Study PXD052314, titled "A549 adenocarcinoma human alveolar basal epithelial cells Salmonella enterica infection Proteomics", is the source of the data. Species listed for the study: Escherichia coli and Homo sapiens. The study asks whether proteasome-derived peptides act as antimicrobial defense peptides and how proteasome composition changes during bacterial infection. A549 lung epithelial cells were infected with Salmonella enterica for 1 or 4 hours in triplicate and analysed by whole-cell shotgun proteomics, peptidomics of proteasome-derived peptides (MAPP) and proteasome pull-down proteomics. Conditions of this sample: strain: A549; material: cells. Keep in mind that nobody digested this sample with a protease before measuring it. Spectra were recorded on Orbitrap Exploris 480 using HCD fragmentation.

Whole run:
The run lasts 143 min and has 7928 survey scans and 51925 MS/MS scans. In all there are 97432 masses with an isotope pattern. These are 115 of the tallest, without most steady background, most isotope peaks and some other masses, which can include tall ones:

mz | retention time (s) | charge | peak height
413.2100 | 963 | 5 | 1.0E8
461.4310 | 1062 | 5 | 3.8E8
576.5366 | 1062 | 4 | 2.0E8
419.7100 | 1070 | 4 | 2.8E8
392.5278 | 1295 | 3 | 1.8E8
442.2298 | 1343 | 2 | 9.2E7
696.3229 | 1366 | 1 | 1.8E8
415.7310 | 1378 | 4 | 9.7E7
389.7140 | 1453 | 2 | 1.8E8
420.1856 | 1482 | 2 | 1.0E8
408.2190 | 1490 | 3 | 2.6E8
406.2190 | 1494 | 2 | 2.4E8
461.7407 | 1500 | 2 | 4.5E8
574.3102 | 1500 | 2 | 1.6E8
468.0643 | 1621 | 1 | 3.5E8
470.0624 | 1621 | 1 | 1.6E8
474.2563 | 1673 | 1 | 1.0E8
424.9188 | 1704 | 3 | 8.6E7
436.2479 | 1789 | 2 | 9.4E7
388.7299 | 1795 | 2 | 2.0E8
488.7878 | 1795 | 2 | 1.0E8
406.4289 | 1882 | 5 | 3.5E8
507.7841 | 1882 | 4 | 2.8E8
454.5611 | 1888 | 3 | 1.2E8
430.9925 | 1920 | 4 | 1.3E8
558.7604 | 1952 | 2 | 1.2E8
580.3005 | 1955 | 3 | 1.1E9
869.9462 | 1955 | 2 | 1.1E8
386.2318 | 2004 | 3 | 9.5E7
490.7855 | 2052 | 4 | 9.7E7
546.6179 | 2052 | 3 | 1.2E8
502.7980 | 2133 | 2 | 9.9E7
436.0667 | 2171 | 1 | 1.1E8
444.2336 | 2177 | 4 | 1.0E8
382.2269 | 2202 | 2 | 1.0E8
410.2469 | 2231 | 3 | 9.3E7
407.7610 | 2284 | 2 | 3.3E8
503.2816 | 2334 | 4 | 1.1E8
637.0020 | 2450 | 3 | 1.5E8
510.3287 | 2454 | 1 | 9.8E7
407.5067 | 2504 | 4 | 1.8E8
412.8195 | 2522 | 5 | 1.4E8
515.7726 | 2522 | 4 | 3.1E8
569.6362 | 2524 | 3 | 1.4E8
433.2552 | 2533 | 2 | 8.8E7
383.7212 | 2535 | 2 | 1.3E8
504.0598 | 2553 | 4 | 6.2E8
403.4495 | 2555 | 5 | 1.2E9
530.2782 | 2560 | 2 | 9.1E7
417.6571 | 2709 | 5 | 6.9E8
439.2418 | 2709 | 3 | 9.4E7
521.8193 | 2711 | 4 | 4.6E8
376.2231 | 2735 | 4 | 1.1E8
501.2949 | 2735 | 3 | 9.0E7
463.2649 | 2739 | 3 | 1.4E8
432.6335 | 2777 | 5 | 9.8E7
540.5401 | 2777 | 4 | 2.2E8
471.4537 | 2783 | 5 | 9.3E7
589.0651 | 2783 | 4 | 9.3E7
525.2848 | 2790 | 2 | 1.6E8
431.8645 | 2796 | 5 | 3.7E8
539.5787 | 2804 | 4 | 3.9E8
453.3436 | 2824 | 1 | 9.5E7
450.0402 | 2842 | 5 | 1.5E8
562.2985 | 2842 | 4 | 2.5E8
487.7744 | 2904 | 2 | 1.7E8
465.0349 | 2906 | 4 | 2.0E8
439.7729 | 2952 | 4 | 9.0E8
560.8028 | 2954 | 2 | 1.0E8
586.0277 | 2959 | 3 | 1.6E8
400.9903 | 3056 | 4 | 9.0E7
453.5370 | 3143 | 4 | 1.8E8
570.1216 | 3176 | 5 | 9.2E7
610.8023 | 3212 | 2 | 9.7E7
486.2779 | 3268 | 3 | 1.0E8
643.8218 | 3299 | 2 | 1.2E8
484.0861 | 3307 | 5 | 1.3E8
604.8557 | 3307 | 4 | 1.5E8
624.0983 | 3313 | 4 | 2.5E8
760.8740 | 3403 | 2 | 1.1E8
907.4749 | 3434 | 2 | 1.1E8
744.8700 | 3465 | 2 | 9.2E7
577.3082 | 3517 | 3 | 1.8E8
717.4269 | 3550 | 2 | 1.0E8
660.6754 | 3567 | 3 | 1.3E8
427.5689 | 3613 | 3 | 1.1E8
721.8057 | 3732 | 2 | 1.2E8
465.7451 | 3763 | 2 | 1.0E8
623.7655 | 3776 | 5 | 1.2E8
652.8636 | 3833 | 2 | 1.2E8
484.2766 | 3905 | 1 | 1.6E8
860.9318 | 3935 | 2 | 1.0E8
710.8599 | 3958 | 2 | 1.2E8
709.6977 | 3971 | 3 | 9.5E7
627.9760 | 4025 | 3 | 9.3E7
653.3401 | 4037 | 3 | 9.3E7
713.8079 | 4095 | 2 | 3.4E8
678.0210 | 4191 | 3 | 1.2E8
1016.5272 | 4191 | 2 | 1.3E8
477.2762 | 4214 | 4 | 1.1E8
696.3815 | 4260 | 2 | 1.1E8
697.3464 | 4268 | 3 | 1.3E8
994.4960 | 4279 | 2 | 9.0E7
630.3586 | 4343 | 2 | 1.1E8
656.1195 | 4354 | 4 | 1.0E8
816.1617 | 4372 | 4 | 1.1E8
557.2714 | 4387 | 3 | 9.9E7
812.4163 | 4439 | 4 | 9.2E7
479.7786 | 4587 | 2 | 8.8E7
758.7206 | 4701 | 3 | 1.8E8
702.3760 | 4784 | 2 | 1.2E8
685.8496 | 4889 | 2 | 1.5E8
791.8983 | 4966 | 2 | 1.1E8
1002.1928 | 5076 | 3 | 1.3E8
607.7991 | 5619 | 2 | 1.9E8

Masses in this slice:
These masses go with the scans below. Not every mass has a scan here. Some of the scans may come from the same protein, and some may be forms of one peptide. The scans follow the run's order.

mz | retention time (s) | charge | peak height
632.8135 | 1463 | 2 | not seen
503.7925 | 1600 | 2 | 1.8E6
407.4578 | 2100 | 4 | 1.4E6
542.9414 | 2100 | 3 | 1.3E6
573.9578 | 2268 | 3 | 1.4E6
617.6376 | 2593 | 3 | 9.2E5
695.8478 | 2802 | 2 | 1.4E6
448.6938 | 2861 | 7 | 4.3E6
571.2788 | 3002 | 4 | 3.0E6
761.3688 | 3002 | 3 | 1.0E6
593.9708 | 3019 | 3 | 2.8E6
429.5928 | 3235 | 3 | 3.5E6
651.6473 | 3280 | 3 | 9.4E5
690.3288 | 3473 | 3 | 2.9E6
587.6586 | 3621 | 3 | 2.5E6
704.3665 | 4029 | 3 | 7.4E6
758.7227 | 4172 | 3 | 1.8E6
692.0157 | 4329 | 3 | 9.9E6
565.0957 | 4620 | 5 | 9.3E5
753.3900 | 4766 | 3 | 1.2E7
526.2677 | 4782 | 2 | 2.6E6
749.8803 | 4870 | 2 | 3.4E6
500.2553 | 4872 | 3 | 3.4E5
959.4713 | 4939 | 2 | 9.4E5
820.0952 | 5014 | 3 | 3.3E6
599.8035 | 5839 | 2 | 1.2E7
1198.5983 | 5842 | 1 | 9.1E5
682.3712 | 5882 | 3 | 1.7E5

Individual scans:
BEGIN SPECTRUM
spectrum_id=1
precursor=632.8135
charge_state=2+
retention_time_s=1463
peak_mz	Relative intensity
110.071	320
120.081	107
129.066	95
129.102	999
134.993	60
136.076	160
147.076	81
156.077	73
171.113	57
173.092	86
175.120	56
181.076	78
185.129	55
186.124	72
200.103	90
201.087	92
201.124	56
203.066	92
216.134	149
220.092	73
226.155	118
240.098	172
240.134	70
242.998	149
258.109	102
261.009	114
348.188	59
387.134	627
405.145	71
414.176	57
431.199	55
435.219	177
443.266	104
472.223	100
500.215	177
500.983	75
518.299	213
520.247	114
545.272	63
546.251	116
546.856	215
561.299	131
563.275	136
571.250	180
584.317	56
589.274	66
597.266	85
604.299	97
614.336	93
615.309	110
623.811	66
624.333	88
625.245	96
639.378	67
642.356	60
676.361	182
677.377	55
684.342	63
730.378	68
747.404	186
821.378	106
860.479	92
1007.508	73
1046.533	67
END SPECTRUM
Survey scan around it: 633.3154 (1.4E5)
Proposed peptides:
* EQM[Oxidation]LAIQSKNS, 99%
Protein: Tubulin beta-3 chain (TUBB3, Q13509) (or a close relative)
Annotation: 203.066 [y2-NH3], 220.092 [y2], 240.098 [b2-H2O], 258.109 [b2], 348.188 [y3], 387.134 [b3-H2O], 405.145 [b3], 435.219 [y4], 500.215 [b4-H2O], 545.272 [y5-H2O], 546.251 [y5-NH3], 563.275 [y5], 571.250 [b5-H2O], 589.274 [b5], 623.811 [parent-H2O²⁺], 676.361 [y6], 684.342 [b6-H2O], 730.378 [y7-NH3], 747.404 [y7], 860.479 [y8], 1007.508 [y9]

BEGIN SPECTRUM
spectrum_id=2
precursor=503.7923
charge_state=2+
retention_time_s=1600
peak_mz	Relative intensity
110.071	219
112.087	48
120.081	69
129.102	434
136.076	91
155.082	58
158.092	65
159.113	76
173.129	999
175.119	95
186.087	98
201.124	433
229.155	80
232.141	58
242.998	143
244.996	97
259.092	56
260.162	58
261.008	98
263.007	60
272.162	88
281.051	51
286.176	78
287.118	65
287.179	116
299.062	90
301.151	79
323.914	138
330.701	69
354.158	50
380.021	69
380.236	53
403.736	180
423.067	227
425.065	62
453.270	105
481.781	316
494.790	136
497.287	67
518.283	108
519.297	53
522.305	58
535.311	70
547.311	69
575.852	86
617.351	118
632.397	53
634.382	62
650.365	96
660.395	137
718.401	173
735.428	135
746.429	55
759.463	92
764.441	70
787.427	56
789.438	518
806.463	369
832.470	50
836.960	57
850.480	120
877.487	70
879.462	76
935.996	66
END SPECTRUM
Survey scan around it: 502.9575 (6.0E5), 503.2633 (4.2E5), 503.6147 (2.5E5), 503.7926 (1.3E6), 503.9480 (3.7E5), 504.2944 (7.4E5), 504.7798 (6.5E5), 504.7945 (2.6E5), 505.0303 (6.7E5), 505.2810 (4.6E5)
Proposed peptides:
* TVATVFRGR, 99%
Protein: Tubulin beta-3 chain (TUBB3, Q13509)
Annotation: 112.087 [R-NH3 immonium], 120.081 [F immonium], 158.092 [y1-NH3], 173.129 [a2], 175.119 [y1], 201.124 [b2], 232.141 [y2], 272.162 [b3], 403.736 [y7²⁺], 453.270 [y8²⁺], 494.790 [parent-H2O²⁺], 518.283 [y4-NH3], 535.311 [y4], 617.351 [y5-NH3], 634.382 [y5], 718.401 [y6-NH3], 735.428 [y6], 789.438 [y7-NH3], 806.463 [y7], 832.470 [b8]

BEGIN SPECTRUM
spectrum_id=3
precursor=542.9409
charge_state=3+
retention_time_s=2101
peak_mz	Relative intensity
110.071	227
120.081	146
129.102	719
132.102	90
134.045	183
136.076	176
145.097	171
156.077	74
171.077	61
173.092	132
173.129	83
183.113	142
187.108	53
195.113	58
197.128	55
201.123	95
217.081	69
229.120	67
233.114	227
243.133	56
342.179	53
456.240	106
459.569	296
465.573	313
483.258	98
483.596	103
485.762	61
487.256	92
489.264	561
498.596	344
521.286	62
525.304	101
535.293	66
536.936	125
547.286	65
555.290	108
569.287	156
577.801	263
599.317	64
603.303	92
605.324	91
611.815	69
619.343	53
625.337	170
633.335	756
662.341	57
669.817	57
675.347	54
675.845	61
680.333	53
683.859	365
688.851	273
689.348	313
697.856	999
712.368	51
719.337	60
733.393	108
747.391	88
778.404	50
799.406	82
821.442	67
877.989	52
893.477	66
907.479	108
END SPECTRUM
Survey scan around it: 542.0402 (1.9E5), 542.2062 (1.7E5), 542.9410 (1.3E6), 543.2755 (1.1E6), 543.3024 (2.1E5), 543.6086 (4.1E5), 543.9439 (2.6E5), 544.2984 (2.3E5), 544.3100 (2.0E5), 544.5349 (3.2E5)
Proposed peptides:
* ATVFRGRMSMKEVD, 90%
Protein: Tubulin beta-3 chain (TUBB3, Q13509)
Annotation: 120.081 [F immonium], 134.045 [y1], 145.097 [a2], 173.092 [b2], 233.114 [y2], 536.936 [parent-H2O³⁺], 569.287 [b10²⁺], 633.335 [b11²⁺], 669.817 [y11-NH3²⁺], 688.851 [b12-H2O²⁺], 689.348 [b12-NH3²⁺], 697.856 [b12²⁺], 747.391 [b13²⁺]

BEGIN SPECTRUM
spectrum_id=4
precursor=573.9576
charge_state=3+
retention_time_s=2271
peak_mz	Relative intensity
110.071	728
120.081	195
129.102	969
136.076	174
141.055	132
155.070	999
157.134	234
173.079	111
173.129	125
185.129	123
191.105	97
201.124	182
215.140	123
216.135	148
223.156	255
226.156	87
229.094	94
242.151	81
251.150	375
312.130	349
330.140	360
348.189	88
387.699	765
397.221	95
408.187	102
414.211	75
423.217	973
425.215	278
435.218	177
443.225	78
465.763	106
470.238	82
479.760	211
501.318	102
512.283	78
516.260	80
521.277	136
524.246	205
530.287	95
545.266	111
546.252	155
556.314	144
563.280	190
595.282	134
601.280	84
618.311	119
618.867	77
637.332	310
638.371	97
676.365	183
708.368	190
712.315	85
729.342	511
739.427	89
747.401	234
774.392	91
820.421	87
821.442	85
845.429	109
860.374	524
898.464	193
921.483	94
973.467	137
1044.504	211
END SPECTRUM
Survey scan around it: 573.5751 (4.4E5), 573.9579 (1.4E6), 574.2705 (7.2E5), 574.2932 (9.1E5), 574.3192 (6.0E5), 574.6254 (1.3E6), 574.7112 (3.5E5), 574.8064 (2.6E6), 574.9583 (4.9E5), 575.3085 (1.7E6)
Compared with scan 1, this peptide measures about 455.24 Da heavier. Recurring here: scan 1's y3, y4, y5, y6 and y7. Moved by the same mass: scan 1's b5 to 1044.504 (b9 here).
Proposed peptides:
* KEVDEQMLAIQSKNS, 99%
Protein: Tubulin beta-3 chain (TUBB3, Q13509) (or a close relative)
Annotation: 348.189 [y3], 435.218 [y4], 545.266 [y5-H2O], 546.252 [y5-NH3], 563.280 [y5], 601.280 [b5], 676.365 [y6], 712.315 [b6-NH3], 729.342 [b6], 747.401 [y7], 973.467 [b8], 1044.504 [b9]
Likely interfering peptide: HLTGDIHAITA, 2+, precursor 574.81. Ions: 251.150 [b2], 512.283 [y5], 524.246 [b5], 637.332 [b6], 774.392 [b7], 845.429 [b8], 898.464 [y9]

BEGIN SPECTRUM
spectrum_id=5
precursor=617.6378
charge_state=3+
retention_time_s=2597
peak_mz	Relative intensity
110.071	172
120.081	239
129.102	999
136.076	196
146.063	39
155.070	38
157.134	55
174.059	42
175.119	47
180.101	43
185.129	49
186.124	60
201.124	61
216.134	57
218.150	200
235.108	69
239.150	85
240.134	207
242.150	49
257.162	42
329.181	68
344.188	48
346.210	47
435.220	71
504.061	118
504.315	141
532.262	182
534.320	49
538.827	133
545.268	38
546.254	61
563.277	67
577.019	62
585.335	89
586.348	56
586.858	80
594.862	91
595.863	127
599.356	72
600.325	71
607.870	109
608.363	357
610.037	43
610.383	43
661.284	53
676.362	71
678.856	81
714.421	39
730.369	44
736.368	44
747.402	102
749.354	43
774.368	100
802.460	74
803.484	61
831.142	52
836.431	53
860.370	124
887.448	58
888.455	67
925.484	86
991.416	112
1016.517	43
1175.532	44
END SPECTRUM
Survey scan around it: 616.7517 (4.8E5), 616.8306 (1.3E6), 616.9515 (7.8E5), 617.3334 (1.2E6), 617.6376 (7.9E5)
Compared with scan 4, this peptide measures about 131.04 Da heavier. Recurring here: that scan's y4, y5, y6 and y7. Shifted by that mass: that scan's b6 to 860.370 (b7 here), b9 to 1175.532 (b10 here).
Proposed peptides:
* MKEVDEQMLAIQSKNS, 90%
Protein: Tubulin beta-3 chain (TUBB3, Q13509) (or a close relative)
Annotation: 435.220 [y4], 545.268 [y5-H2O], 546.254 [y5-NH3], 563.277 [y5], 676.362 [y6], 730.369 [y7-NH3], 747.402 [y7], 860.370 [b7], 991.416 [b8], 1175.532 [b10]

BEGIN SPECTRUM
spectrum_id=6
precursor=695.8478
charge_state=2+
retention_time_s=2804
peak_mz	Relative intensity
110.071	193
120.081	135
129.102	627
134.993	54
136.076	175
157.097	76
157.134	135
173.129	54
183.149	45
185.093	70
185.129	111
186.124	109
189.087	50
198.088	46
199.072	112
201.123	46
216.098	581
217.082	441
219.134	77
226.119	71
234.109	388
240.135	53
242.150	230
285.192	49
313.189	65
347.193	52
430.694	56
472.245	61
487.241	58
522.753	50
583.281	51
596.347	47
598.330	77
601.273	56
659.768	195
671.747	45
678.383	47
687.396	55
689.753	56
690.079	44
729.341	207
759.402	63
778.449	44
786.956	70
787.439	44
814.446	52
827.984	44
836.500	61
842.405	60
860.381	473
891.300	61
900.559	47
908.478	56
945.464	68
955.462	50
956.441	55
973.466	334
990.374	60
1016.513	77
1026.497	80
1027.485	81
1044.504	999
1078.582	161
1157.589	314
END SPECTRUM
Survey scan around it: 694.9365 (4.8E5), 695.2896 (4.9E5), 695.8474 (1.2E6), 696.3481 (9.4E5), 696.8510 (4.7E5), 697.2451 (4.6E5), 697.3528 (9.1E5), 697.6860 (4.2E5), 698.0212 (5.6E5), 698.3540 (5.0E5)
Against scan 4, this peptide measures about 329.17 Da lighter. Recurring here: scan 4's b6, b8 and b9. Shifted by that mass: scan 4's y5 to 234.109 (y2 here), y6 to 347.193 (y3 here).
Proposed peptides:
* KEVDEQMLAIQS, 99%
Protein: Tubulin beta-3 chain (TUBB3, Q13509) (or a close relative)
Annotation: 157.134 [LA-CO internal], 185.129 [LA internal], 216.098 [y2-H2O], 217.082 [y2-NH3], 234.109 [y2], 240.135 [b2-H2O], 242.150 [IQ internal], 313.189 [AIQ internal], 347.193 [y3], 430.694 [b7²⁺], 472.245 [b4], 487.241 [b8²⁺], 522.753 [b9²⁺], 729.341 [b6], 860.381 [b7], 955.462 [b8-H2O], 956.441 [b8-NH3], 973.466 [b8], 1016.513 [a9], 1026.497 [b9-H2O], 1027.485 [b9-NH3], 1044.504 [b9], 1157.589 [b10]

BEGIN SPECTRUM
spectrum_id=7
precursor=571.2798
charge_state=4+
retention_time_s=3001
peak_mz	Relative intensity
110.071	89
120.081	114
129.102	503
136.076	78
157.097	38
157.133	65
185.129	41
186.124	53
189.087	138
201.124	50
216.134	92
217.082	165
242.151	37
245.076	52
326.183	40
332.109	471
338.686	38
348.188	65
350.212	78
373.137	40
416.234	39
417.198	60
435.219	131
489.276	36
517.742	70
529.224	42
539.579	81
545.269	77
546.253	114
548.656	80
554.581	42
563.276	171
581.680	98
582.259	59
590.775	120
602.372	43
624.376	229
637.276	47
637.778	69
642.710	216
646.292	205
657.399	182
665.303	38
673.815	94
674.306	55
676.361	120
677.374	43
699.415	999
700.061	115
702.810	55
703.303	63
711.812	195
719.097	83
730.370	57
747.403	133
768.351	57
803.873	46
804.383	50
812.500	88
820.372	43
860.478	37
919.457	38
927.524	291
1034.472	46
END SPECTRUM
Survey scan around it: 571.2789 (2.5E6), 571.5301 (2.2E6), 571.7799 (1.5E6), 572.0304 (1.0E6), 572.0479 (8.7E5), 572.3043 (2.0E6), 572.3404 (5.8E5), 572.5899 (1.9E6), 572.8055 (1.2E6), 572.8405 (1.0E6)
Compared with scan 5, the neutral mass is about 431.20 Da heavier. The peaks in common include that scan's y4, y5, y6 and y7.
Proposed peptides:
* GRMSMKEVDEQMLAIQSKNS, 99%
Protein: Tubulin beta-3 chain (TUBB3, Q13509)
Annotation: 338.686 [y6²⁺], 348.188 [y3], 373.137 [DEQ internal], 435.219 [y4], 517.742 [b9²⁺], 545.269 [y5-H2O], 546.253 [y5-NH3], 563.276 [y5], 582.259 [b10²⁺], 637.276 [b11-H2O²⁺], 637.778 [b11-NH3²⁺], 646.292 [b11²⁺], 673.815 [y12-NH3²⁺], 674.306 [b6-NH3], 676.361 [y6], 702.810 [b12-H2O²⁺], 703.303 [b12-NH3²⁺], 711.812 [b12²⁺], 730.370 [y7-NH3], 747.403 [y7], 768.351 [b13²⁺], 803.873 [b14²⁺], 820.372 [b7], 860.478 [y8], 919.457 [b8], 1034.472 [b9]

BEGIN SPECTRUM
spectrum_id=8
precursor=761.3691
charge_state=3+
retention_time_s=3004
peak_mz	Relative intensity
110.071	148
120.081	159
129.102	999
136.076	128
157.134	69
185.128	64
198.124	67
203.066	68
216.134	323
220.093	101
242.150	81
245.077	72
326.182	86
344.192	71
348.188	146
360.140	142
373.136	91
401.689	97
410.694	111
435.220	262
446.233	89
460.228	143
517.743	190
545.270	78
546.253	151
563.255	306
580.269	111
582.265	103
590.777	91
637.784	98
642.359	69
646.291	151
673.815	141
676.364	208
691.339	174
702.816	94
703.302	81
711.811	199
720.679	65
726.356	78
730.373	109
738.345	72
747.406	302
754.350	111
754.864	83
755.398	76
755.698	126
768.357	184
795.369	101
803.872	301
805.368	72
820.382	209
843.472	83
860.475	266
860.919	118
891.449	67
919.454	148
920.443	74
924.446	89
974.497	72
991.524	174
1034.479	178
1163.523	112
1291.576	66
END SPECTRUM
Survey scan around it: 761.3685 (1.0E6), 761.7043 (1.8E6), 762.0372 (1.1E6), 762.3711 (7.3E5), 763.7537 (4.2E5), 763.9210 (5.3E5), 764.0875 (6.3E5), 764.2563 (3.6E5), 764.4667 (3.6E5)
The same neutral mass as scan 7, at another charge and at about the same time. Recurring here: scan 7's b12²⁺, b13²⁺, b14²⁺, y3, y4, y6, y7 and y8.
Proposed peptides:
* GRMSMKEVDEQMLAIQSKNS, 99%
Protein: Tubulin beta-3 chain (TUBB3, Q13509)
Annotation: 157.134 [LA-CO internal], 185.128 [LA internal], 198.124 [SK-H2O internal], 203.066 [y2-NH3], 216.134 [SK internal], 220.093 [y2], 242.150 [IQ internal], 245.077 [DE internal], 326.182 [QSK-H2O internal], 344.192 [QSK internal], 348.188 [y3], 373.136 [DEQ internal], 401.689 [b7-H2O²⁺], 410.694 [b7²⁺], 435.220 [y4], 460.228 [b8²⁺], 517.743 [b9²⁺], 545.270 [y5-H2O], 546.253 [y5-NH3], 582.265 [b10²⁺], 637.784 [b11-NH3²⁺], 646.291 [b11²⁺], 673.815 [y12-NH3²⁺], 676.364 [y6], 691.339 [b6], 702.816 [b12-H2O²⁺], 703.302 [b12-NH3²⁺], 711.811 [b12²⁺], 730.373 [y7-NH3], 747.406 [y7], 755.698 [parent-NH3³⁺], 768.357 [b13²⁺], 795.369 [b14-NH3²⁺], 803.872 [b14²⁺], 820.382 [b7], 860.475 [y8], 891.449 [a8], 919.454 [b8], 924.446 [b16²⁺], 974.497 [y9-NH3], 991.524 [y9], 1034.479 [b9], 1163.523 [b10], 1291.576 [b11]

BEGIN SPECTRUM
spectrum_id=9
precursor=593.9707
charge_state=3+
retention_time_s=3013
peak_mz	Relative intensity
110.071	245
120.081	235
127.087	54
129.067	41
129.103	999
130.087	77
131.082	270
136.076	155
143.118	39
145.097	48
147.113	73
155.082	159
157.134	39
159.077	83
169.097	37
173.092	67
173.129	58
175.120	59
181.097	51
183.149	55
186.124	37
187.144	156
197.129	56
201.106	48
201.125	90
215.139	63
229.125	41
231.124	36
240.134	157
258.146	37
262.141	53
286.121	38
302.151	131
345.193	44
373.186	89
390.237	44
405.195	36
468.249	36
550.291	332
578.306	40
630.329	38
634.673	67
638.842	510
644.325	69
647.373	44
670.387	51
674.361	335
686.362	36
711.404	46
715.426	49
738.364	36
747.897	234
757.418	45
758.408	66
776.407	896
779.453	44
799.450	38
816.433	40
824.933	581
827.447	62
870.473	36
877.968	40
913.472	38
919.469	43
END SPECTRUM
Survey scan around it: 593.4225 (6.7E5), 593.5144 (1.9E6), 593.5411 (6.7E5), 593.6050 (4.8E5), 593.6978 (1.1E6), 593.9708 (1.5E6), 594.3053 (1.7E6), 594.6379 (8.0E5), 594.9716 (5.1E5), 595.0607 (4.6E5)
Proposed peptides:
* MPGFAPLTARGSQQYR, 99%
Protein: Tubulin beta-3 chain (TUBB3, Q13509)
Annotation: 120.081 [F immonium], 127.087 [PG-CO internal], 136.076 [Y immonium], 145.097 [TA-CO internal], 155.082 [PG internal], 169.097 [AP internal], 173.092 [TA internal], 175.120 [y1], 187.144 [LT-CO internal], 197.129 [LT-H2O internal], 201.106 [a2], 215.139 [LT internal], 286.121 [b3], 302.151 [PGF internal], 373.186 [PGFA internal], 550.291 [b11²⁺], 630.329 [y11-NH3²⁺], 638.842 [y11²⁺], 674.361 [y12²⁺], 747.897 [y13²⁺], 776.407 [y14²⁺], 824.933 [y15²⁺]

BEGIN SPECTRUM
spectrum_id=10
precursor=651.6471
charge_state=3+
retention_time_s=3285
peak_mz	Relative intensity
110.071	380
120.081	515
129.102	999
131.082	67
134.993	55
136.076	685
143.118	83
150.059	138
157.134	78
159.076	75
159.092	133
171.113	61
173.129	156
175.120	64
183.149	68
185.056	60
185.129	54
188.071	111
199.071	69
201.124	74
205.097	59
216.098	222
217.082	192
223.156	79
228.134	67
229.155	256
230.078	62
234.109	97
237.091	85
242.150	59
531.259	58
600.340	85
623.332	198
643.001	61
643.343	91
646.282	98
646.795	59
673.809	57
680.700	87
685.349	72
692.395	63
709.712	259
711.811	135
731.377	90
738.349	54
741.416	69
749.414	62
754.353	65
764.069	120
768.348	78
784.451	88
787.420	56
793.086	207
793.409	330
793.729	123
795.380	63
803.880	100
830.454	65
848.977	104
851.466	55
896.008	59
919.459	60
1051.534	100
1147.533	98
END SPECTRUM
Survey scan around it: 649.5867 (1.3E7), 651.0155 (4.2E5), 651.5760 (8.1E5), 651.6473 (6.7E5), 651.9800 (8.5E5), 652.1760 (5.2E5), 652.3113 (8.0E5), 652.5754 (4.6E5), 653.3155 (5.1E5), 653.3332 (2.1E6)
Relative to scan 8, the neutral mass is about 329.17 Da lighter. Recurring here: that scan's b8, b11²⁺, b12²⁺, b13²⁺ and b14²⁺.
Proposed peptides:
* GRMSMKEVDEQMLAIQS, 90%
Protein: Tubulin beta-3 chain (TUBB3, Q13509)
Annotation: 216.098 [y2-H2O], 217.082 [y2-NH3], 234.109 [y2], 646.282 [b11²⁺], 711.811 [b12²⁺], 768.348 [b13²⁺], 803.880 [b14²⁺], 919.459 [b8]

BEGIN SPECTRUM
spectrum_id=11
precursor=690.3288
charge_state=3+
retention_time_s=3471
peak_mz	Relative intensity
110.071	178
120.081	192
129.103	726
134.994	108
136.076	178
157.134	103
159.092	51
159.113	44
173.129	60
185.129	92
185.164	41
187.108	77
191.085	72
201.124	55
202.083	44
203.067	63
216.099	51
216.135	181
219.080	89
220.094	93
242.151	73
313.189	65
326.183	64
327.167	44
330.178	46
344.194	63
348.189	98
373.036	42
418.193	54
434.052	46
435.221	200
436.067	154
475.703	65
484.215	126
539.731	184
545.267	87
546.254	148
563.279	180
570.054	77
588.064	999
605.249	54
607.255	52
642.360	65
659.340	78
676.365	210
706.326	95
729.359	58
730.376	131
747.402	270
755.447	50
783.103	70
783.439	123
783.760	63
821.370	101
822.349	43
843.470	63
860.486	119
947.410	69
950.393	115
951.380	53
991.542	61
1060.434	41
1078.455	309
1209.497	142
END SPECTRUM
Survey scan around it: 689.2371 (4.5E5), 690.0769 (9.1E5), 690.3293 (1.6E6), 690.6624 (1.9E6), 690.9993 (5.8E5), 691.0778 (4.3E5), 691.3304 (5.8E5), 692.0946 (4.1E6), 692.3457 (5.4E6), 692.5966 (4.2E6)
Compared with scan 8, the neutral mass is about 213.12 Da lighter. The peaks in common include scan 8's y2, y3, y4, y6, y7 and y8. Moved by the same mass, divided by the ion's charge: scan 8's b7 to 607.255 (b5 here), b8 to 706.326 (b6 here), b10 to 950.393 (b8 here), b10²⁺ to 475.703 (b8²⁺ here), b11 to 1078.455 (b9 here).
Proposed peptides:
* MSMKEVDEQMLAIQSKNS, 99%
Protein: Tubulin beta-3 chain (TUBB3, Q13509) (or a close relative)
Annotation: 157.134 [LA-CO internal], 185.129 [LA internal], 191.085 [a2], 202.083 [y2-H2O], 203.067 [y2-NH3], 216.099 [QS internal], 216.135 [SK internal], 219.080 [b2], 220.094 [y2], 242.151 [IQ internal], 313.189 [AIQ internal], 326.183 [QSK-H2O internal], 330.178 [y3-H2O], 344.194 [QSK internal], 348.189 [y3], 418.193 [y4-NH3], 435.221 [y4], 475.703 [b8²⁺], 539.731 [b9²⁺], 545.267 [y5-H2O], 546.254 [y5-NH3], 563.279 [y5], 605.249 [b10²⁺], 607.255 [b5], 659.340 [y6-NH3], 676.365 [y6], 706.326 [b6], 730.376 [y7-NH3], 747.402 [y7], 860.486 [y8], 950.393 [b8], 1078.455 [b9], 1209.497 [b10]

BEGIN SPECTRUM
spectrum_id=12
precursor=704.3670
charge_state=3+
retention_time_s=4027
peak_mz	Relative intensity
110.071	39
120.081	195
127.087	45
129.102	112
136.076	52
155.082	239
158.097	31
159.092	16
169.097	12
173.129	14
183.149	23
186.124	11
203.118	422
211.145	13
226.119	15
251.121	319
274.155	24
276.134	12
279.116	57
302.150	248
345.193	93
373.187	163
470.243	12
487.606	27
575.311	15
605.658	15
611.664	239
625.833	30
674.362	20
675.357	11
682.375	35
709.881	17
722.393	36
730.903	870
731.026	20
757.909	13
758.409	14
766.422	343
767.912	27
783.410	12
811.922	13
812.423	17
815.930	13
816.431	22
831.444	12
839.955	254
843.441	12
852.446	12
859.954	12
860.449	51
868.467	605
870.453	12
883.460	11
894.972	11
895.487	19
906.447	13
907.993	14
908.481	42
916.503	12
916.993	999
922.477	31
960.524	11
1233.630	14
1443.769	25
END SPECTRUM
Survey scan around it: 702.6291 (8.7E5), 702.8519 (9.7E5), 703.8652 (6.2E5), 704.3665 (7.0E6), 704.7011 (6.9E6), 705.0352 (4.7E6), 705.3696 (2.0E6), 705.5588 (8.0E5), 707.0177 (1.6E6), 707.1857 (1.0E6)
Proposed peptides:
* FMPGFAPLTARGSQQYRAL, 99%
Protein: Tubulin beta-3 chain (TUBB3, Q13509)
Annotation: 120.081 [F immonium], 127.087 [PG-CO internal], 136.076 [Y immonium], 155.082 [PG internal], 169.097 [AP internal], 183.149 [PL-CO internal], 211.145 [PL internal], 251.121 [a2], 276.134 [GFA internal], 279.116 [b2], 302.150 [PGF internal], 373.187 [PGFA internal], 470.243 [PGFAP internal], 575.311 [y10²⁺], 611.664 [y17³⁺], 625.833 [y11²⁺], 682.375 [y12²⁺], 722.393 [y13-NH3²⁺], 730.903 [y13²⁺], 757.909 [y14-NH3²⁺], 758.409 [y14-NH3²⁺ M+1], 766.422 [y14²⁺], 831.444 [y15-NH3²⁺], 839.955 [y15²⁺], 859.954 [y16-NH3²⁺], 868.467 [y16²⁺], 907.993 [y17-H2O²⁺], 908.481 [y17-NH3²⁺], 916.993 [y17²⁺], 922.477 [y8], 1233.630 [y11-NH3], 1443.769 [y13-NH3]

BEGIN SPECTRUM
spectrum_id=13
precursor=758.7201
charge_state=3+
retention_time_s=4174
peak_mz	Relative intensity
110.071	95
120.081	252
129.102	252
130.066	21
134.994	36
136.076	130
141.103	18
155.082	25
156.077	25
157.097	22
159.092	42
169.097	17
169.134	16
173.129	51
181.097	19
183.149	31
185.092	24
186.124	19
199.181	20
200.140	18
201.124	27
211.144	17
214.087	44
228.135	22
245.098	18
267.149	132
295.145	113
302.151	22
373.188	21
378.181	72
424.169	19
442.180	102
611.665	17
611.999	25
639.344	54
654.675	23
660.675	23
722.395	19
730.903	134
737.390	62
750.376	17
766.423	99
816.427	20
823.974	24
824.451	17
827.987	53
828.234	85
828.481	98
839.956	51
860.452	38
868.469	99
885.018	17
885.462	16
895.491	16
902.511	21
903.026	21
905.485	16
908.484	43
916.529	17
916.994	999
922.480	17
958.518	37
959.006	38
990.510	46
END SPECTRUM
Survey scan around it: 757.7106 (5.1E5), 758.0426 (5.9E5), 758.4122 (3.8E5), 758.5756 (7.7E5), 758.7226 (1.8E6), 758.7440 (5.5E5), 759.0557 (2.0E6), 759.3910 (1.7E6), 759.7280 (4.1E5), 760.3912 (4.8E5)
Relative to scan 12, the neutral mass is about 163.06 Da heavier. Shared peaks include scan 12's y8, y13²⁺, y14²⁺, y15²⁺, y16²⁺, y17²⁺ and y17³⁺. Shifted by that mass: scan 12's b2 to 442.180 (b3 here).
Proposed peptides:
* FFM[Oxidation]PGFAPLTARGSQQYRAL, 90%
Protein: Tubulin beta-3 chain (TUBB3, Q13509)
Annotation: 120.081 [F immonium], 136.076 [Y immonium], 141.103 [AP-CO internal], 155.082 [PG internal], 169.097 [AP internal], 183.149 [PL-CO internal], 211.144 [PL internal], 245.098 [M[Oxidation]P internal], 267.149 [a2], 295.145 [b2], 302.151 [PGF internal], 373.188 [PGFA internal], 378.181 [b3-CH4SO], 424.169 [b3-H2O], 442.180 [b3], 611.665 [y17³⁺], 611.999 [y17³⁺ M+1], 660.675 [y18³⁺], 722.395 [y13-NH3²⁺], 730.903 [y13²⁺], 737.390 [parent-CH4SO³⁺], 766.423 [y14²⁺], 839.956 [y15²⁺], 868.469 [y16²⁺], 908.484 [y17-NH3²⁺], 916.994 [y17²⁺], 922.480 [y8], 958.518 [y18-CH4SO²⁺], 990.510 [y18²⁺]

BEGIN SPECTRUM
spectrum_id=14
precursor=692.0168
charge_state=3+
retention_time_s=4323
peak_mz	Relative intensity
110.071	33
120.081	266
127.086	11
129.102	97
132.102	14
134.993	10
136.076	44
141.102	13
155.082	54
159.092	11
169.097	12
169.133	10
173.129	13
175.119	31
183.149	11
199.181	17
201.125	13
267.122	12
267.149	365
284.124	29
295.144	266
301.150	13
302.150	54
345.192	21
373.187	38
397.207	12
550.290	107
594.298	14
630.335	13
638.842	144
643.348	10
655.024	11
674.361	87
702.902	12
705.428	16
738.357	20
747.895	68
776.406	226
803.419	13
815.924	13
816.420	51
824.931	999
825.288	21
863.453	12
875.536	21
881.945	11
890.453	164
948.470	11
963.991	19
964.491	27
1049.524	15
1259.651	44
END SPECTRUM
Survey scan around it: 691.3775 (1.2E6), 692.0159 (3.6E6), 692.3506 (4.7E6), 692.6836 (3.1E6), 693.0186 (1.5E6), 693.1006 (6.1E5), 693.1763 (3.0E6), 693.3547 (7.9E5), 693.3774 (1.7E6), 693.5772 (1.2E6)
Compared with scan 9, this peptide measures about 294.14 Da heavier. The peaks in common include scan 9's y1, y11²⁺, y12²⁺, y13²⁺, y14²⁺ and y15²⁺.
Proposed peptides:
* FFMPGFAPLTARGSQQYR, 99%
Protein: Tubulin beta-3 chain (TUBB3, Q13509)
Annotation: 120.081 [F immonium], 127.086 [PG-CO internal], 136.076 [Y immonium], 141.102 [AP-CO internal], 155.082 [PG internal], 169.097 [AP internal], 175.119 [y1], 267.149 [a2], 295.144 [b2], 302.150 [PGF internal], 373.187 [PGFA internal], 550.290 [y15³⁺], 594.298 [y4], 630.335 [y11-NH3²⁺], 638.842 [y11²⁺], 674.361 [y12²⁺], 738.357 [y6], 747.895 [y13²⁺], 776.406 [y14²⁺], 815.924 [y15-H2O²⁺], 816.420 [y15-NH3²⁺], 824.931 [y15²⁺], 881.945 [y16-NH3²⁺], 890.453 [y16²⁺], 948.470 [y8-NH3], 963.991 [y17²⁺], 964.491 [y17²⁺ M+1], 1259.651 [y11-NH3]

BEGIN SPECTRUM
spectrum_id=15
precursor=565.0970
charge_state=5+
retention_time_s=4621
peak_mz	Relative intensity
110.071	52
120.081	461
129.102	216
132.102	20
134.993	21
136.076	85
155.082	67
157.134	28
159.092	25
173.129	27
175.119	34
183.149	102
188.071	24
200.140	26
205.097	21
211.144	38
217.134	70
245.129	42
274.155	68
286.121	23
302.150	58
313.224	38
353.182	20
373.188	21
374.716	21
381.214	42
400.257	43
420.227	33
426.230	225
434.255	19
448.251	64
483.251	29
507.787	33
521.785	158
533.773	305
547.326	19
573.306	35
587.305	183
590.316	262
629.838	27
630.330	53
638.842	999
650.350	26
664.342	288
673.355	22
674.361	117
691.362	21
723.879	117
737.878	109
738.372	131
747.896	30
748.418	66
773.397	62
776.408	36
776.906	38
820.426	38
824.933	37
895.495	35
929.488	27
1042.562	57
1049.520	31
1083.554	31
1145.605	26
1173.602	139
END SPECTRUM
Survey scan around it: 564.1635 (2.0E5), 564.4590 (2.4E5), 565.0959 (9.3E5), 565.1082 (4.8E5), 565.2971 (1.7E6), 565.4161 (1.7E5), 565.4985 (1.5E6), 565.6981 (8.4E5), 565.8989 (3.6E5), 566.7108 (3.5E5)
Compared with scan 14, this peptide measures about 747.42 Da heavier. Recurring here: scan 14's y1, y11²⁺, y12²⁺, y13²⁺, y14²⁺ and y15²⁺. Shifted by that mass: scan 14's b2 to 1042.562 (b8 here).
Proposed peptides:
* PFPRLHFFMPGFAPLTARGSQQYR, 99%
Protein: Tubulin beta-3 chain (TUBB3, Q13509)
Annotation: 110.071 [H immonium], 120.081 [F immonium], 136.076 [Y immonium], 155.082 [PG internal], 175.119 [y1], 183.149 [PL-CO internal], 205.097 [GF internal], 211.144 [PL internal], 217.134 [a2], 245.129 [b2], 286.121 [MPG internal], 302.150 [PGF internal], 373.188 [PGFA internal], 374.716 [b6²⁺], 426.230 [y11³⁺], 448.251 [b7²⁺], 483.251 [y8²⁺], 521.785 [b8²⁺], 533.773 [y9²⁺], 587.305 [b9²⁺], 590.316 [y10²⁺], 629.838 [y11-H2O²⁺], 630.330 [y11-NH3²⁺], 638.842 [y11²⁺], 664.342 [b11²⁺], 674.361 [y12²⁺], 737.878 [b12²⁺], 747.896 [y13²⁺], 773.397 [b13²⁺], 776.408 [y14²⁺], 776.906 [y14²⁺ M+1], 824.933 [y15²⁺], 895.495 [b7], 1042.562 [b8], 1049.520 [y9-NH3], 1145.605 [a9], 1173.602 [b9]

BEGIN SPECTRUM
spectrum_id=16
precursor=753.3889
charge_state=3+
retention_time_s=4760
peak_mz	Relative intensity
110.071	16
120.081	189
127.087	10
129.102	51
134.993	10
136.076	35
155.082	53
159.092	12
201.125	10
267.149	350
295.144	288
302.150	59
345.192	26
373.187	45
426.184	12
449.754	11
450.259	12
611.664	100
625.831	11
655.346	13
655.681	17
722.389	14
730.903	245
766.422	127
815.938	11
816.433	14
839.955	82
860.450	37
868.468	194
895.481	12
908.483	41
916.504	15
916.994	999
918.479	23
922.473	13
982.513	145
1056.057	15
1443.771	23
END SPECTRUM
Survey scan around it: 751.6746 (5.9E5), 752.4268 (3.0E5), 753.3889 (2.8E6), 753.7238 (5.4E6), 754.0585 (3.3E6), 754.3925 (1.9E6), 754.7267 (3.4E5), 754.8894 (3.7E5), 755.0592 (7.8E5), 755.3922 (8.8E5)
Compared with scan 13, this peptide measures about 15.99 Da lighter. Recurring here: scan 13's b2, y8, y13²⁺, y14²⁺, y15²⁺, y16²⁺, y17²⁺ and y17³⁺. Moved by the same mass, divided by the ion's charge: scan 13's b3 to 426.184, y18²⁺ to 982.513, y18³⁺ to 655.346.
Proposed peptides:
* FFMPGFAPLTARGSQQYRAL, 90%
Protein: Tubulin beta-3 chain (TUBB3, Q13509)
Annotation: 120.081 [F immonium], 127.087 [PG-CO internal], 136.076 [Y immonium], 155.082 [PG internal], 267.149 [a2], 295.144 [b2], 302.150 [PGF internal], 373.187 [PGFA internal], 426.184 [b3], 611.664 [y17³⁺], 625.831 [y11²⁺], 655.346 [y18³⁺], 655.681 [y18³⁺ M+1], 722.389 [y13-NH3²⁺], 730.903 [y13²⁺], 766.422 [y14²⁺], 839.955 [y15²⁺], 868.468 [y16²⁺], 908.483 [y17-NH3²⁺], 916.994 [y17²⁺], 922.473 [y8], 982.513 [y18²⁺], 1056.057 [y19²⁺], 1443.771 [y13-NH3]

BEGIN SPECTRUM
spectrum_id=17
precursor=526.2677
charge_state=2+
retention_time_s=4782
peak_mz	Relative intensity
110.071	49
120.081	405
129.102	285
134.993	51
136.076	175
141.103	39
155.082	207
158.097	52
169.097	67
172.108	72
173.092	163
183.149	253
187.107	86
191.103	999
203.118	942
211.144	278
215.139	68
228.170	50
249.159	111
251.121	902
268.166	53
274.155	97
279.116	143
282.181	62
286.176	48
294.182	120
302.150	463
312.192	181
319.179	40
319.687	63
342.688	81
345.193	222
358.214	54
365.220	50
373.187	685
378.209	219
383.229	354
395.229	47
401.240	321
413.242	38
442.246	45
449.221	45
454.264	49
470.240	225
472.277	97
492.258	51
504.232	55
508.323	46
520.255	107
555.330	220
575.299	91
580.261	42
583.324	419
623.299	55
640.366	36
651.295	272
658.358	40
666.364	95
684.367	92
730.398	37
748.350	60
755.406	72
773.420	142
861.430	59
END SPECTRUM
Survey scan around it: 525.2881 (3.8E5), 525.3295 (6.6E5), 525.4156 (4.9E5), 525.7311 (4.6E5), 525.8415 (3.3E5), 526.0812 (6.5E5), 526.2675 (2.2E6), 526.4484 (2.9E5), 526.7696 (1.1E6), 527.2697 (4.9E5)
Proposed peptides:
* FMPGFAPLTA, 99%
Protein: Tubulin beta-3 chain (TUBB3, Q13509) (or a close relative)
Annotation: 120.081 [F immonium], 173.092 [y2-H2O], 191.103 [y2], 251.121 [a2], 279.116 [b2], 282.181 [APL internal], 286.176 [y3-H2O], 294.182 [PLT-H2O internal], 302.150 [PGF internal], 312.192 [PLT internal], 373.187 [PGFA internal], 383.229 [y4-H2O], 401.240 [y4], 454.264 [y5-H2O], 470.240 [PGFAP internal], 472.277 [y5], 580.261 [b5], 583.324 [PGFAPL internal], 623.299 [a6], 651.295 [b6], 658.358 [y7-H2O], 748.350 [b7], 755.406 [y8-H2O], 773.420 [y8], 861.430 [b8]

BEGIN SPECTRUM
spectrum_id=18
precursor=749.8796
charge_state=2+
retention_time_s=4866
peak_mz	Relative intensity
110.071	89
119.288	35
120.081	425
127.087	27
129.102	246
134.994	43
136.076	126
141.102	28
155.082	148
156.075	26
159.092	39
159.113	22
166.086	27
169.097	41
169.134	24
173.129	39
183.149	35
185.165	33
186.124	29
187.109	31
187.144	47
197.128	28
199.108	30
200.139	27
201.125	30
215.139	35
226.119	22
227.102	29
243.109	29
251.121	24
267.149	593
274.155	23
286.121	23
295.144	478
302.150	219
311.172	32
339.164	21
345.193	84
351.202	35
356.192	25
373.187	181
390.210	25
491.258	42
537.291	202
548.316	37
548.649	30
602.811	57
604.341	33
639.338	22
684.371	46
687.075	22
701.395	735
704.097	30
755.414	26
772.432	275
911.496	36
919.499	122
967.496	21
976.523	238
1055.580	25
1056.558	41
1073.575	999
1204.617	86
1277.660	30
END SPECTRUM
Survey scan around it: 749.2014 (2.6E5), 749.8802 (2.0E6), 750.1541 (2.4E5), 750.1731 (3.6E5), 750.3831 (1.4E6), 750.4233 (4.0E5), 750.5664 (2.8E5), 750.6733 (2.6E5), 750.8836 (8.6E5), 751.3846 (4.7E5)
Against scan 14, this peptide measures about 575.28 Da lighter. The peaks in common include scan 14's b2. Moved by the same mass, divided by the ion's charge: that scan's y11²⁺ to 351.202 (y7²⁺ here), y15²⁺ to 537.291 (y11²⁺ here), y16²⁺ to 602.811 (y12²⁺ here).
Proposed peptides:
* FFMPGFAPLTARGS, 99%
Protein: Tubulin beta-3 chain (TUBB3, Q13509)
Annotation: 120.081 [F immonium], 127.087 [PG-CO internal], 141.102 [AP-CO internal], 155.082 [PG internal], 169.097 [AP internal], 187.144 [LT-CO internal], 197.128 [LT-H2O internal], 215.139 [LT internal], 267.149 [a2], 286.121 [MPG internal], 295.144 [b2], 302.150 [y3-NH3], 351.202 [y7²⁺], 373.187 [y4-NH3], 390.210 [y4], 491.258 [y5], 537.291 [y11²⁺], 602.811 [y12²⁺], 604.341 [y6], 684.371 [y7-NH3], 701.395 [y7], 772.432 [y8], 919.499 [y9], 976.523 [y10], 1056.558 [y11-NH3], 1073.575 [y11], 1204.617 [y12]

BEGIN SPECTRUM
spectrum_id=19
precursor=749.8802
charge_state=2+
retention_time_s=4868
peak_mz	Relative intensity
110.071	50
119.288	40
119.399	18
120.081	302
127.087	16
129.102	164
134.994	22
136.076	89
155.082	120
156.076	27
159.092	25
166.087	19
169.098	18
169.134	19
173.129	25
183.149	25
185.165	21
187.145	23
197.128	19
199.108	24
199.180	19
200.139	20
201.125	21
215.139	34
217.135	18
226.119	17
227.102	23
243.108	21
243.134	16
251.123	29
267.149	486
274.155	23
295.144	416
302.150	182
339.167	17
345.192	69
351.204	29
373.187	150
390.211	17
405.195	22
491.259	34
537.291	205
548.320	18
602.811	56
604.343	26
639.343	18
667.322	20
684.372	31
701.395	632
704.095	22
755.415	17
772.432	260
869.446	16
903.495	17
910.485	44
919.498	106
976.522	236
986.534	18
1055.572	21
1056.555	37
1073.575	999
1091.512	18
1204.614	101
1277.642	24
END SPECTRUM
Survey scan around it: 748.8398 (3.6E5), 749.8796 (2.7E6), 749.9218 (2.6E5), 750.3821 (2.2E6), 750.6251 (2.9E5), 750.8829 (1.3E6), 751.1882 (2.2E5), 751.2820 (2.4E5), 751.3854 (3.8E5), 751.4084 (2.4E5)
Same precursor as scan 18 and at about the same time. Shared peaks include scan 18's y7²⁺, y8, y9, y10, y11, y11²⁺, y12 and y12²⁺.
Proposed peptides:
* FFMPGFAPLTARGS, 99%
Protein: Tubulin beta-3 chain (TUBB3, Q13509)
Annotation: 120.081 [F immonium], 127.087 [PG-CO internal], 155.082 [PG internal], 169.098 [AP internal], 187.145 [LT-CO internal], 197.128 [LT-H2O internal], 215.139 [LT internal], 267.149 [a2], 295.144 [b2], 302.150 [y3-NH3], 351.204 [y7²⁺], 373.187 [y4-NH3], 390.211 [y4], 491.259 [y5], 537.291 [y11²⁺], 602.811 [y12²⁺], 604.343 [y6], 684.372 [y7-NH3], 701.395 [y7], 772.432 [y8], 919.498 [y9], 976.522 [y10], 1055.572 [y11-H2O], 1056.555 [y11-NH3], 1073.575 [y11], 1204.614 [y12]

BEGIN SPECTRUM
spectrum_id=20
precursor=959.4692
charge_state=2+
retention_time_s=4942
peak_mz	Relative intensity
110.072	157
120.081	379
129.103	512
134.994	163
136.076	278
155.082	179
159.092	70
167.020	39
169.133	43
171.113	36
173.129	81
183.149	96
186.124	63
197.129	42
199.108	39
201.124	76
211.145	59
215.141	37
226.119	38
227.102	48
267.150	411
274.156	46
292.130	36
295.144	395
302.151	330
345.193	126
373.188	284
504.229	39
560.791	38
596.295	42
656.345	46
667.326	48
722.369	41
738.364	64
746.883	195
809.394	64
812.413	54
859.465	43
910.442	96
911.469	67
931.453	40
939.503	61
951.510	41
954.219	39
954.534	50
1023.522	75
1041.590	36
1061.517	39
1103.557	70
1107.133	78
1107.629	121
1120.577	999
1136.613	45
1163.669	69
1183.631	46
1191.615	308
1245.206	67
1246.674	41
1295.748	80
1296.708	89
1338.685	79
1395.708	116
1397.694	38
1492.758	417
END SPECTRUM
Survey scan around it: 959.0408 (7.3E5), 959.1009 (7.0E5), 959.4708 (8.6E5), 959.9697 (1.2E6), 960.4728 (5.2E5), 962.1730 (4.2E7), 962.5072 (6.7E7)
Compared with scan 14, this peptide measures about 156.10 Da lighter. Recurring here: that scan's b2. Shifted by that mass, divided by the ion's charge: that scan's y11²⁺ to 560.791 (y10²⁺ here), y15²⁺ to 746.883 (y14²⁺ here).
Proposed peptides:
* FFMPGFAPLTARGSQQY, 99%
Protein: Tubulin beta-3 chain (TUBB3, Q13509)
Annotation: 120.081 [F immonium], 136.076 [Y immonium], 155.082 [PG internal], 183.149 [PL-CO internal], 197.129 [LT-H2O internal], 211.145 [PL internal], 215.141 [LT internal], 267.150 [a2], 292.130 [y2-H2O], 295.144 [b2], 302.151 [PGF internal], 373.188 [PGFA internal], 560.791 [y10²⁺], 746.883 [y14²⁺], 809.394 [y7], 910.442 [y8], 1023.522 [y9], 1103.557 [y10-NH3], 1120.577 [y10], 1191.615 [y11], 1338.685 [y12], 1395.708 [y13], 1492.758 [y14]

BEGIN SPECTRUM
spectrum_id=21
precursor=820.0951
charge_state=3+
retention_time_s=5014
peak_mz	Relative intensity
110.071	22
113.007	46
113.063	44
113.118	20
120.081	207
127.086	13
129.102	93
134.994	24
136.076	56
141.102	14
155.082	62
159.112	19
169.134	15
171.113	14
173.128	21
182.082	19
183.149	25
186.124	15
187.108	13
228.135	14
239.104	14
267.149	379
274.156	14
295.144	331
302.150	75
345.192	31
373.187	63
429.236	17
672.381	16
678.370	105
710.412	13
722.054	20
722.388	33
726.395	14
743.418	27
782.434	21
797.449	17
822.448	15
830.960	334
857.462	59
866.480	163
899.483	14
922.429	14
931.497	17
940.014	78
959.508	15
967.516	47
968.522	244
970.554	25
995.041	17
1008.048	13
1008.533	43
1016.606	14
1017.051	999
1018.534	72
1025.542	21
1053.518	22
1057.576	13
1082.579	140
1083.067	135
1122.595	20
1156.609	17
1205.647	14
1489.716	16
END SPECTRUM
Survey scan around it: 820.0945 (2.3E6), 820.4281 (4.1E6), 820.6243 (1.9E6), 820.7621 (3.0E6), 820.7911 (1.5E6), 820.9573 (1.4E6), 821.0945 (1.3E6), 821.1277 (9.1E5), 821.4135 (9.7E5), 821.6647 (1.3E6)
Compared with scan 16, the neutral mass is about 200.12 Da heavier. The peaks in common include scan 16's b2. Moved by the same mass, divided by the ion's charge: that scan's y8 to 1122.595 (y10 here), y13²⁺ to 830.960 (y15²⁺ here), y14²⁺ to 866.480 (y16²⁺ here), y15²⁺ to 940.014 (y17²⁺ here), y16²⁺ to 968.522 (y18²⁺ here).
Proposed peptides:
* FFMPGFAPLTARGSQQYRALTV, 90%
Protein: Tubulin beta-3 chain (TUBB3, Q13509)
Annotation: 120.081 [F immonium], 127.086 [PG-CO internal], 136.076 [Y immonium], 155.082 [PG internal], 267.149 [a2], 295.144 [b2], 302.150 [PGF internal], 373.187 [PGFA internal], 678.370 [y19³⁺], 722.054 [y20³⁺], 722.388 [y20³⁺ M+1], 782.434 [y14²⁺], 822.448 [y15-NH3²⁺], 830.960 [y15²⁺], 866.480 [y16²⁺], 931.497 [y17-NH3²⁺], 940.014 [y17²⁺], 968.522 [y18²⁺], 1008.048 [y19-H2O²⁺], 1008.533 [y19-NH3²⁺], 1017.051 [y19²⁺], 1082.579 [y20²⁺], 1122.595 [y10]

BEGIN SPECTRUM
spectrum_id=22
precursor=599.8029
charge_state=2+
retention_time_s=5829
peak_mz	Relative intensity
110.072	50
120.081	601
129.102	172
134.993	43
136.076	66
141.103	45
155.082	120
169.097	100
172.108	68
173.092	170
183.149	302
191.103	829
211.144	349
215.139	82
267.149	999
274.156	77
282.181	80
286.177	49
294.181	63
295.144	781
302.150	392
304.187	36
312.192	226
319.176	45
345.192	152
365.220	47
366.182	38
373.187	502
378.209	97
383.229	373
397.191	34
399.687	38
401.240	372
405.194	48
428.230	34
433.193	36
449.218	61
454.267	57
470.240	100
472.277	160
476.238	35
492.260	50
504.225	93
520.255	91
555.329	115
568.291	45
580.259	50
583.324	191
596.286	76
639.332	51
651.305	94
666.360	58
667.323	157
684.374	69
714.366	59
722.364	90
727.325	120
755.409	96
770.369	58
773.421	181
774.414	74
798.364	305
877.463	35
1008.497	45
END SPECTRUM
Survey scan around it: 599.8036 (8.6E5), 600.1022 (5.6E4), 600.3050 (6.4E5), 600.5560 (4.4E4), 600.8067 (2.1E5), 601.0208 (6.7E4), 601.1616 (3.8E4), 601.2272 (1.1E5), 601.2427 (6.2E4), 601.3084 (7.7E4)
Against scan 17, this peptide measures about 147.07 Da heavier. The peaks in common include scan 17's y2, y4, y5 and y8. Shifted by that mass: that scan's b5 to 727.325 (b6 here), b6 to 798.364 (b7 here), b8 to 1008.497 (b9 here).
Proposed peptides:
* FFMPGFAPLTA, 99%
Protein: Tubulin beta-3 chain (TUBB3, Q13509) (or a close relative)
Annotation: 120.081 [F immonium], 141.103 [AP-CO internal], 155.082 [PG internal], 169.097 [AP internal], 173.092 [y2-H2O], 183.149 [PL-CO internal], 191.103 [y2], 211.144 [PL internal], 215.139 [LT internal], 267.149 [a2], 282.181 [APL internal], 286.177 [y3-H2O], 294.181 [PLT-H2O internal], 295.144 [b2], 302.150 [PGF internal], 304.187 [y3], 312.192 [PLT internal], 373.187 [PGFA internal], 383.229 [y4-H2O], 401.240 [y4], 433.193 [FMPG internal], 454.267 [y5-H2O], 470.240 [PGFAP internal], 472.277 [y5], 580.259 [b5], 583.324 [PGFAPL internal], 727.325 [b6], 755.409 [y8-H2O], 770.369 [a7], 773.421 [y8], 798.364 [b7], 1008.497 [b9]

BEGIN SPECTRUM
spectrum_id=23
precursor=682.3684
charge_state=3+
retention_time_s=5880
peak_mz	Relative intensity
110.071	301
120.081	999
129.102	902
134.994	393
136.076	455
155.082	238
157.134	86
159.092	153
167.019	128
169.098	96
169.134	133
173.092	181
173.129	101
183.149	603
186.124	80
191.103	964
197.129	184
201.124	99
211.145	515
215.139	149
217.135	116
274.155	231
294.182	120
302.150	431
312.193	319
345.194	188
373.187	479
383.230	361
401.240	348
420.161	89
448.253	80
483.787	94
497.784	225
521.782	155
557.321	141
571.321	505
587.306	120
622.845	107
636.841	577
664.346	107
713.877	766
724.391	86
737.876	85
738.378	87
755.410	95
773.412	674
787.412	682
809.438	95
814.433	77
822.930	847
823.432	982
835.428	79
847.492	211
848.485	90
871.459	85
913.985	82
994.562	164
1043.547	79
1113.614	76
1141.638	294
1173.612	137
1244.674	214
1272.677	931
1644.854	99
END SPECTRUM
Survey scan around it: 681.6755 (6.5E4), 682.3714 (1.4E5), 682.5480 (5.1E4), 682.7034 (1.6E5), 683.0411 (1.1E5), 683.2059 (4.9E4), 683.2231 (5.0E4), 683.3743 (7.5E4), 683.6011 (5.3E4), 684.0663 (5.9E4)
Against scan 22, this peptide measures about 846.49 Da heavier. Recurring here: scan 22's y2 and y4. Moved by the same mass: that scan's b2 to 1141.638 (b9 here), b7 to 1644.854 (b14 here).
Proposed peptides:
* VPFPRLHFFMPGFAPLTA, 99%
Protein: Tubulin beta-3 chain (TUBB3, Q13509) (or a close relative)
Annotation: 110.071 [H immonium], 120.081 [F immonium], 155.082 [PG internal], 169.098 [AP internal], 169.134 [a2], 173.092 [y2-H2O], 183.149 [PL-CO internal], 191.103 [y2], 197.129 [b2], 211.145 [PL internal], 215.139 [LT internal], 294.182 [PLT-H2O internal], 302.150 [PGF internal], 312.193 [PLT internal], 373.187 [PGFA internal], 383.230 [y4-H2O], 401.240 [y4], 497.784 [b8²⁺], 571.321 [b9²⁺], 636.841 [b10²⁺], 713.877 [b12²⁺], 755.410 [y8-H2O], 787.412 [b13²⁺], 822.930 [b14²⁺], 823.432 [b14²⁺ M+1], 847.492 [b7], 871.459 [b15²⁺], 994.562 [b8], 1141.638 [b9], 1244.674 [a10], 1272.677 [b10], 1644.854 [b14]

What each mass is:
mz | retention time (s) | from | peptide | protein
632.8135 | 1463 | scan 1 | EQM[Oxidation]LAIQSKNS | TUBB3 (or a close relative)
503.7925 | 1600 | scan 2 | TVATVFRGR | TUBB3
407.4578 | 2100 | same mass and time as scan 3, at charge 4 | ATVFRGRMSMKEVD | TUBB3
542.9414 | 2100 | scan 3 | ATVFRGRMSMKEVD | TUBB3
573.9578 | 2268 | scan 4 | KEVDEQMLAIQSKNS | TUBB3 (or a close relative)
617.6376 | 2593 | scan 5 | MKEVDEQMLAIQSKNS | TUBB3 (or a close relative)
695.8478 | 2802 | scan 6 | KEVDEQMLAIQS | TUBB3 (or a close relative)
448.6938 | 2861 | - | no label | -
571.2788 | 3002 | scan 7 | GRMSMKEVDEQMLAIQSKNS | TUBB3
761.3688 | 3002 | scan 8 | GRMSMKEVDEQMLAIQSKNS | TUBB3
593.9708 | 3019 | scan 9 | MPGFAPLTARGSQQYR | TUBB3
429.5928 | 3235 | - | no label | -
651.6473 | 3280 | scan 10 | GRMSMKEVDEQMLAIQS | TUBB3
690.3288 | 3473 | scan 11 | MSMKEVDEQMLAIQSKNS | TUBB3 (or a close relative)
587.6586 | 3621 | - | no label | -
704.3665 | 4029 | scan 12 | FMPGFAPLTARGSQQYRAL | TUBB3
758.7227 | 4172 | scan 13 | FFM[Oxidation]PGFAPLTARGSQQYRAL | TUBB3
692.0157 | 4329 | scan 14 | FFMPGFAPLTARGSQQYR | TUBB3
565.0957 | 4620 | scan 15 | PFPRLHFFMPGFAPLTARGSQQYR | TUBB3
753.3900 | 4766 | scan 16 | FFMPGFAPLTARGSQQYRAL | TUBB3
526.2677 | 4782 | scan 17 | FMPGFAPLTA | TUBB3 (or a close relative)
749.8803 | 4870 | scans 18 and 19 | FFMPGFAPLTARGS | TUBB3
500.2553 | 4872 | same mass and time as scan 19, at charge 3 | FFMPGFAPLTARGS | TUBB3
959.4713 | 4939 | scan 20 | FFMPGFAPLTARGSQQY | TUBB3
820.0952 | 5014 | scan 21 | FFMPGFAPLTARGSQQYRALTV | TUBB3
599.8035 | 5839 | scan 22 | FFMPGFAPLTA | TUBB3 (or a close relative)
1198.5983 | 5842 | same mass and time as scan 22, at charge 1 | FFMPGFAPLTA | TUBB3 (or a close relative)
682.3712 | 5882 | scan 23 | VPFPRLHFFMPGFAPLTA | TUBB3 (or a close relative)

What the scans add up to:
- Scans 1, 2, 3, 4, 5, 6, 7, 8, 9, 10, 11, 12, 13, 14, 15, 16, 17, 18, 19, 20, 21, 22 and 23: 20 peptides of Tubulin beta-3 chain (TUBB3, Q13509). These scans cover residues 258-286 and 312-338 of its 450 residues. 8 of the peptides could also come from a close relative.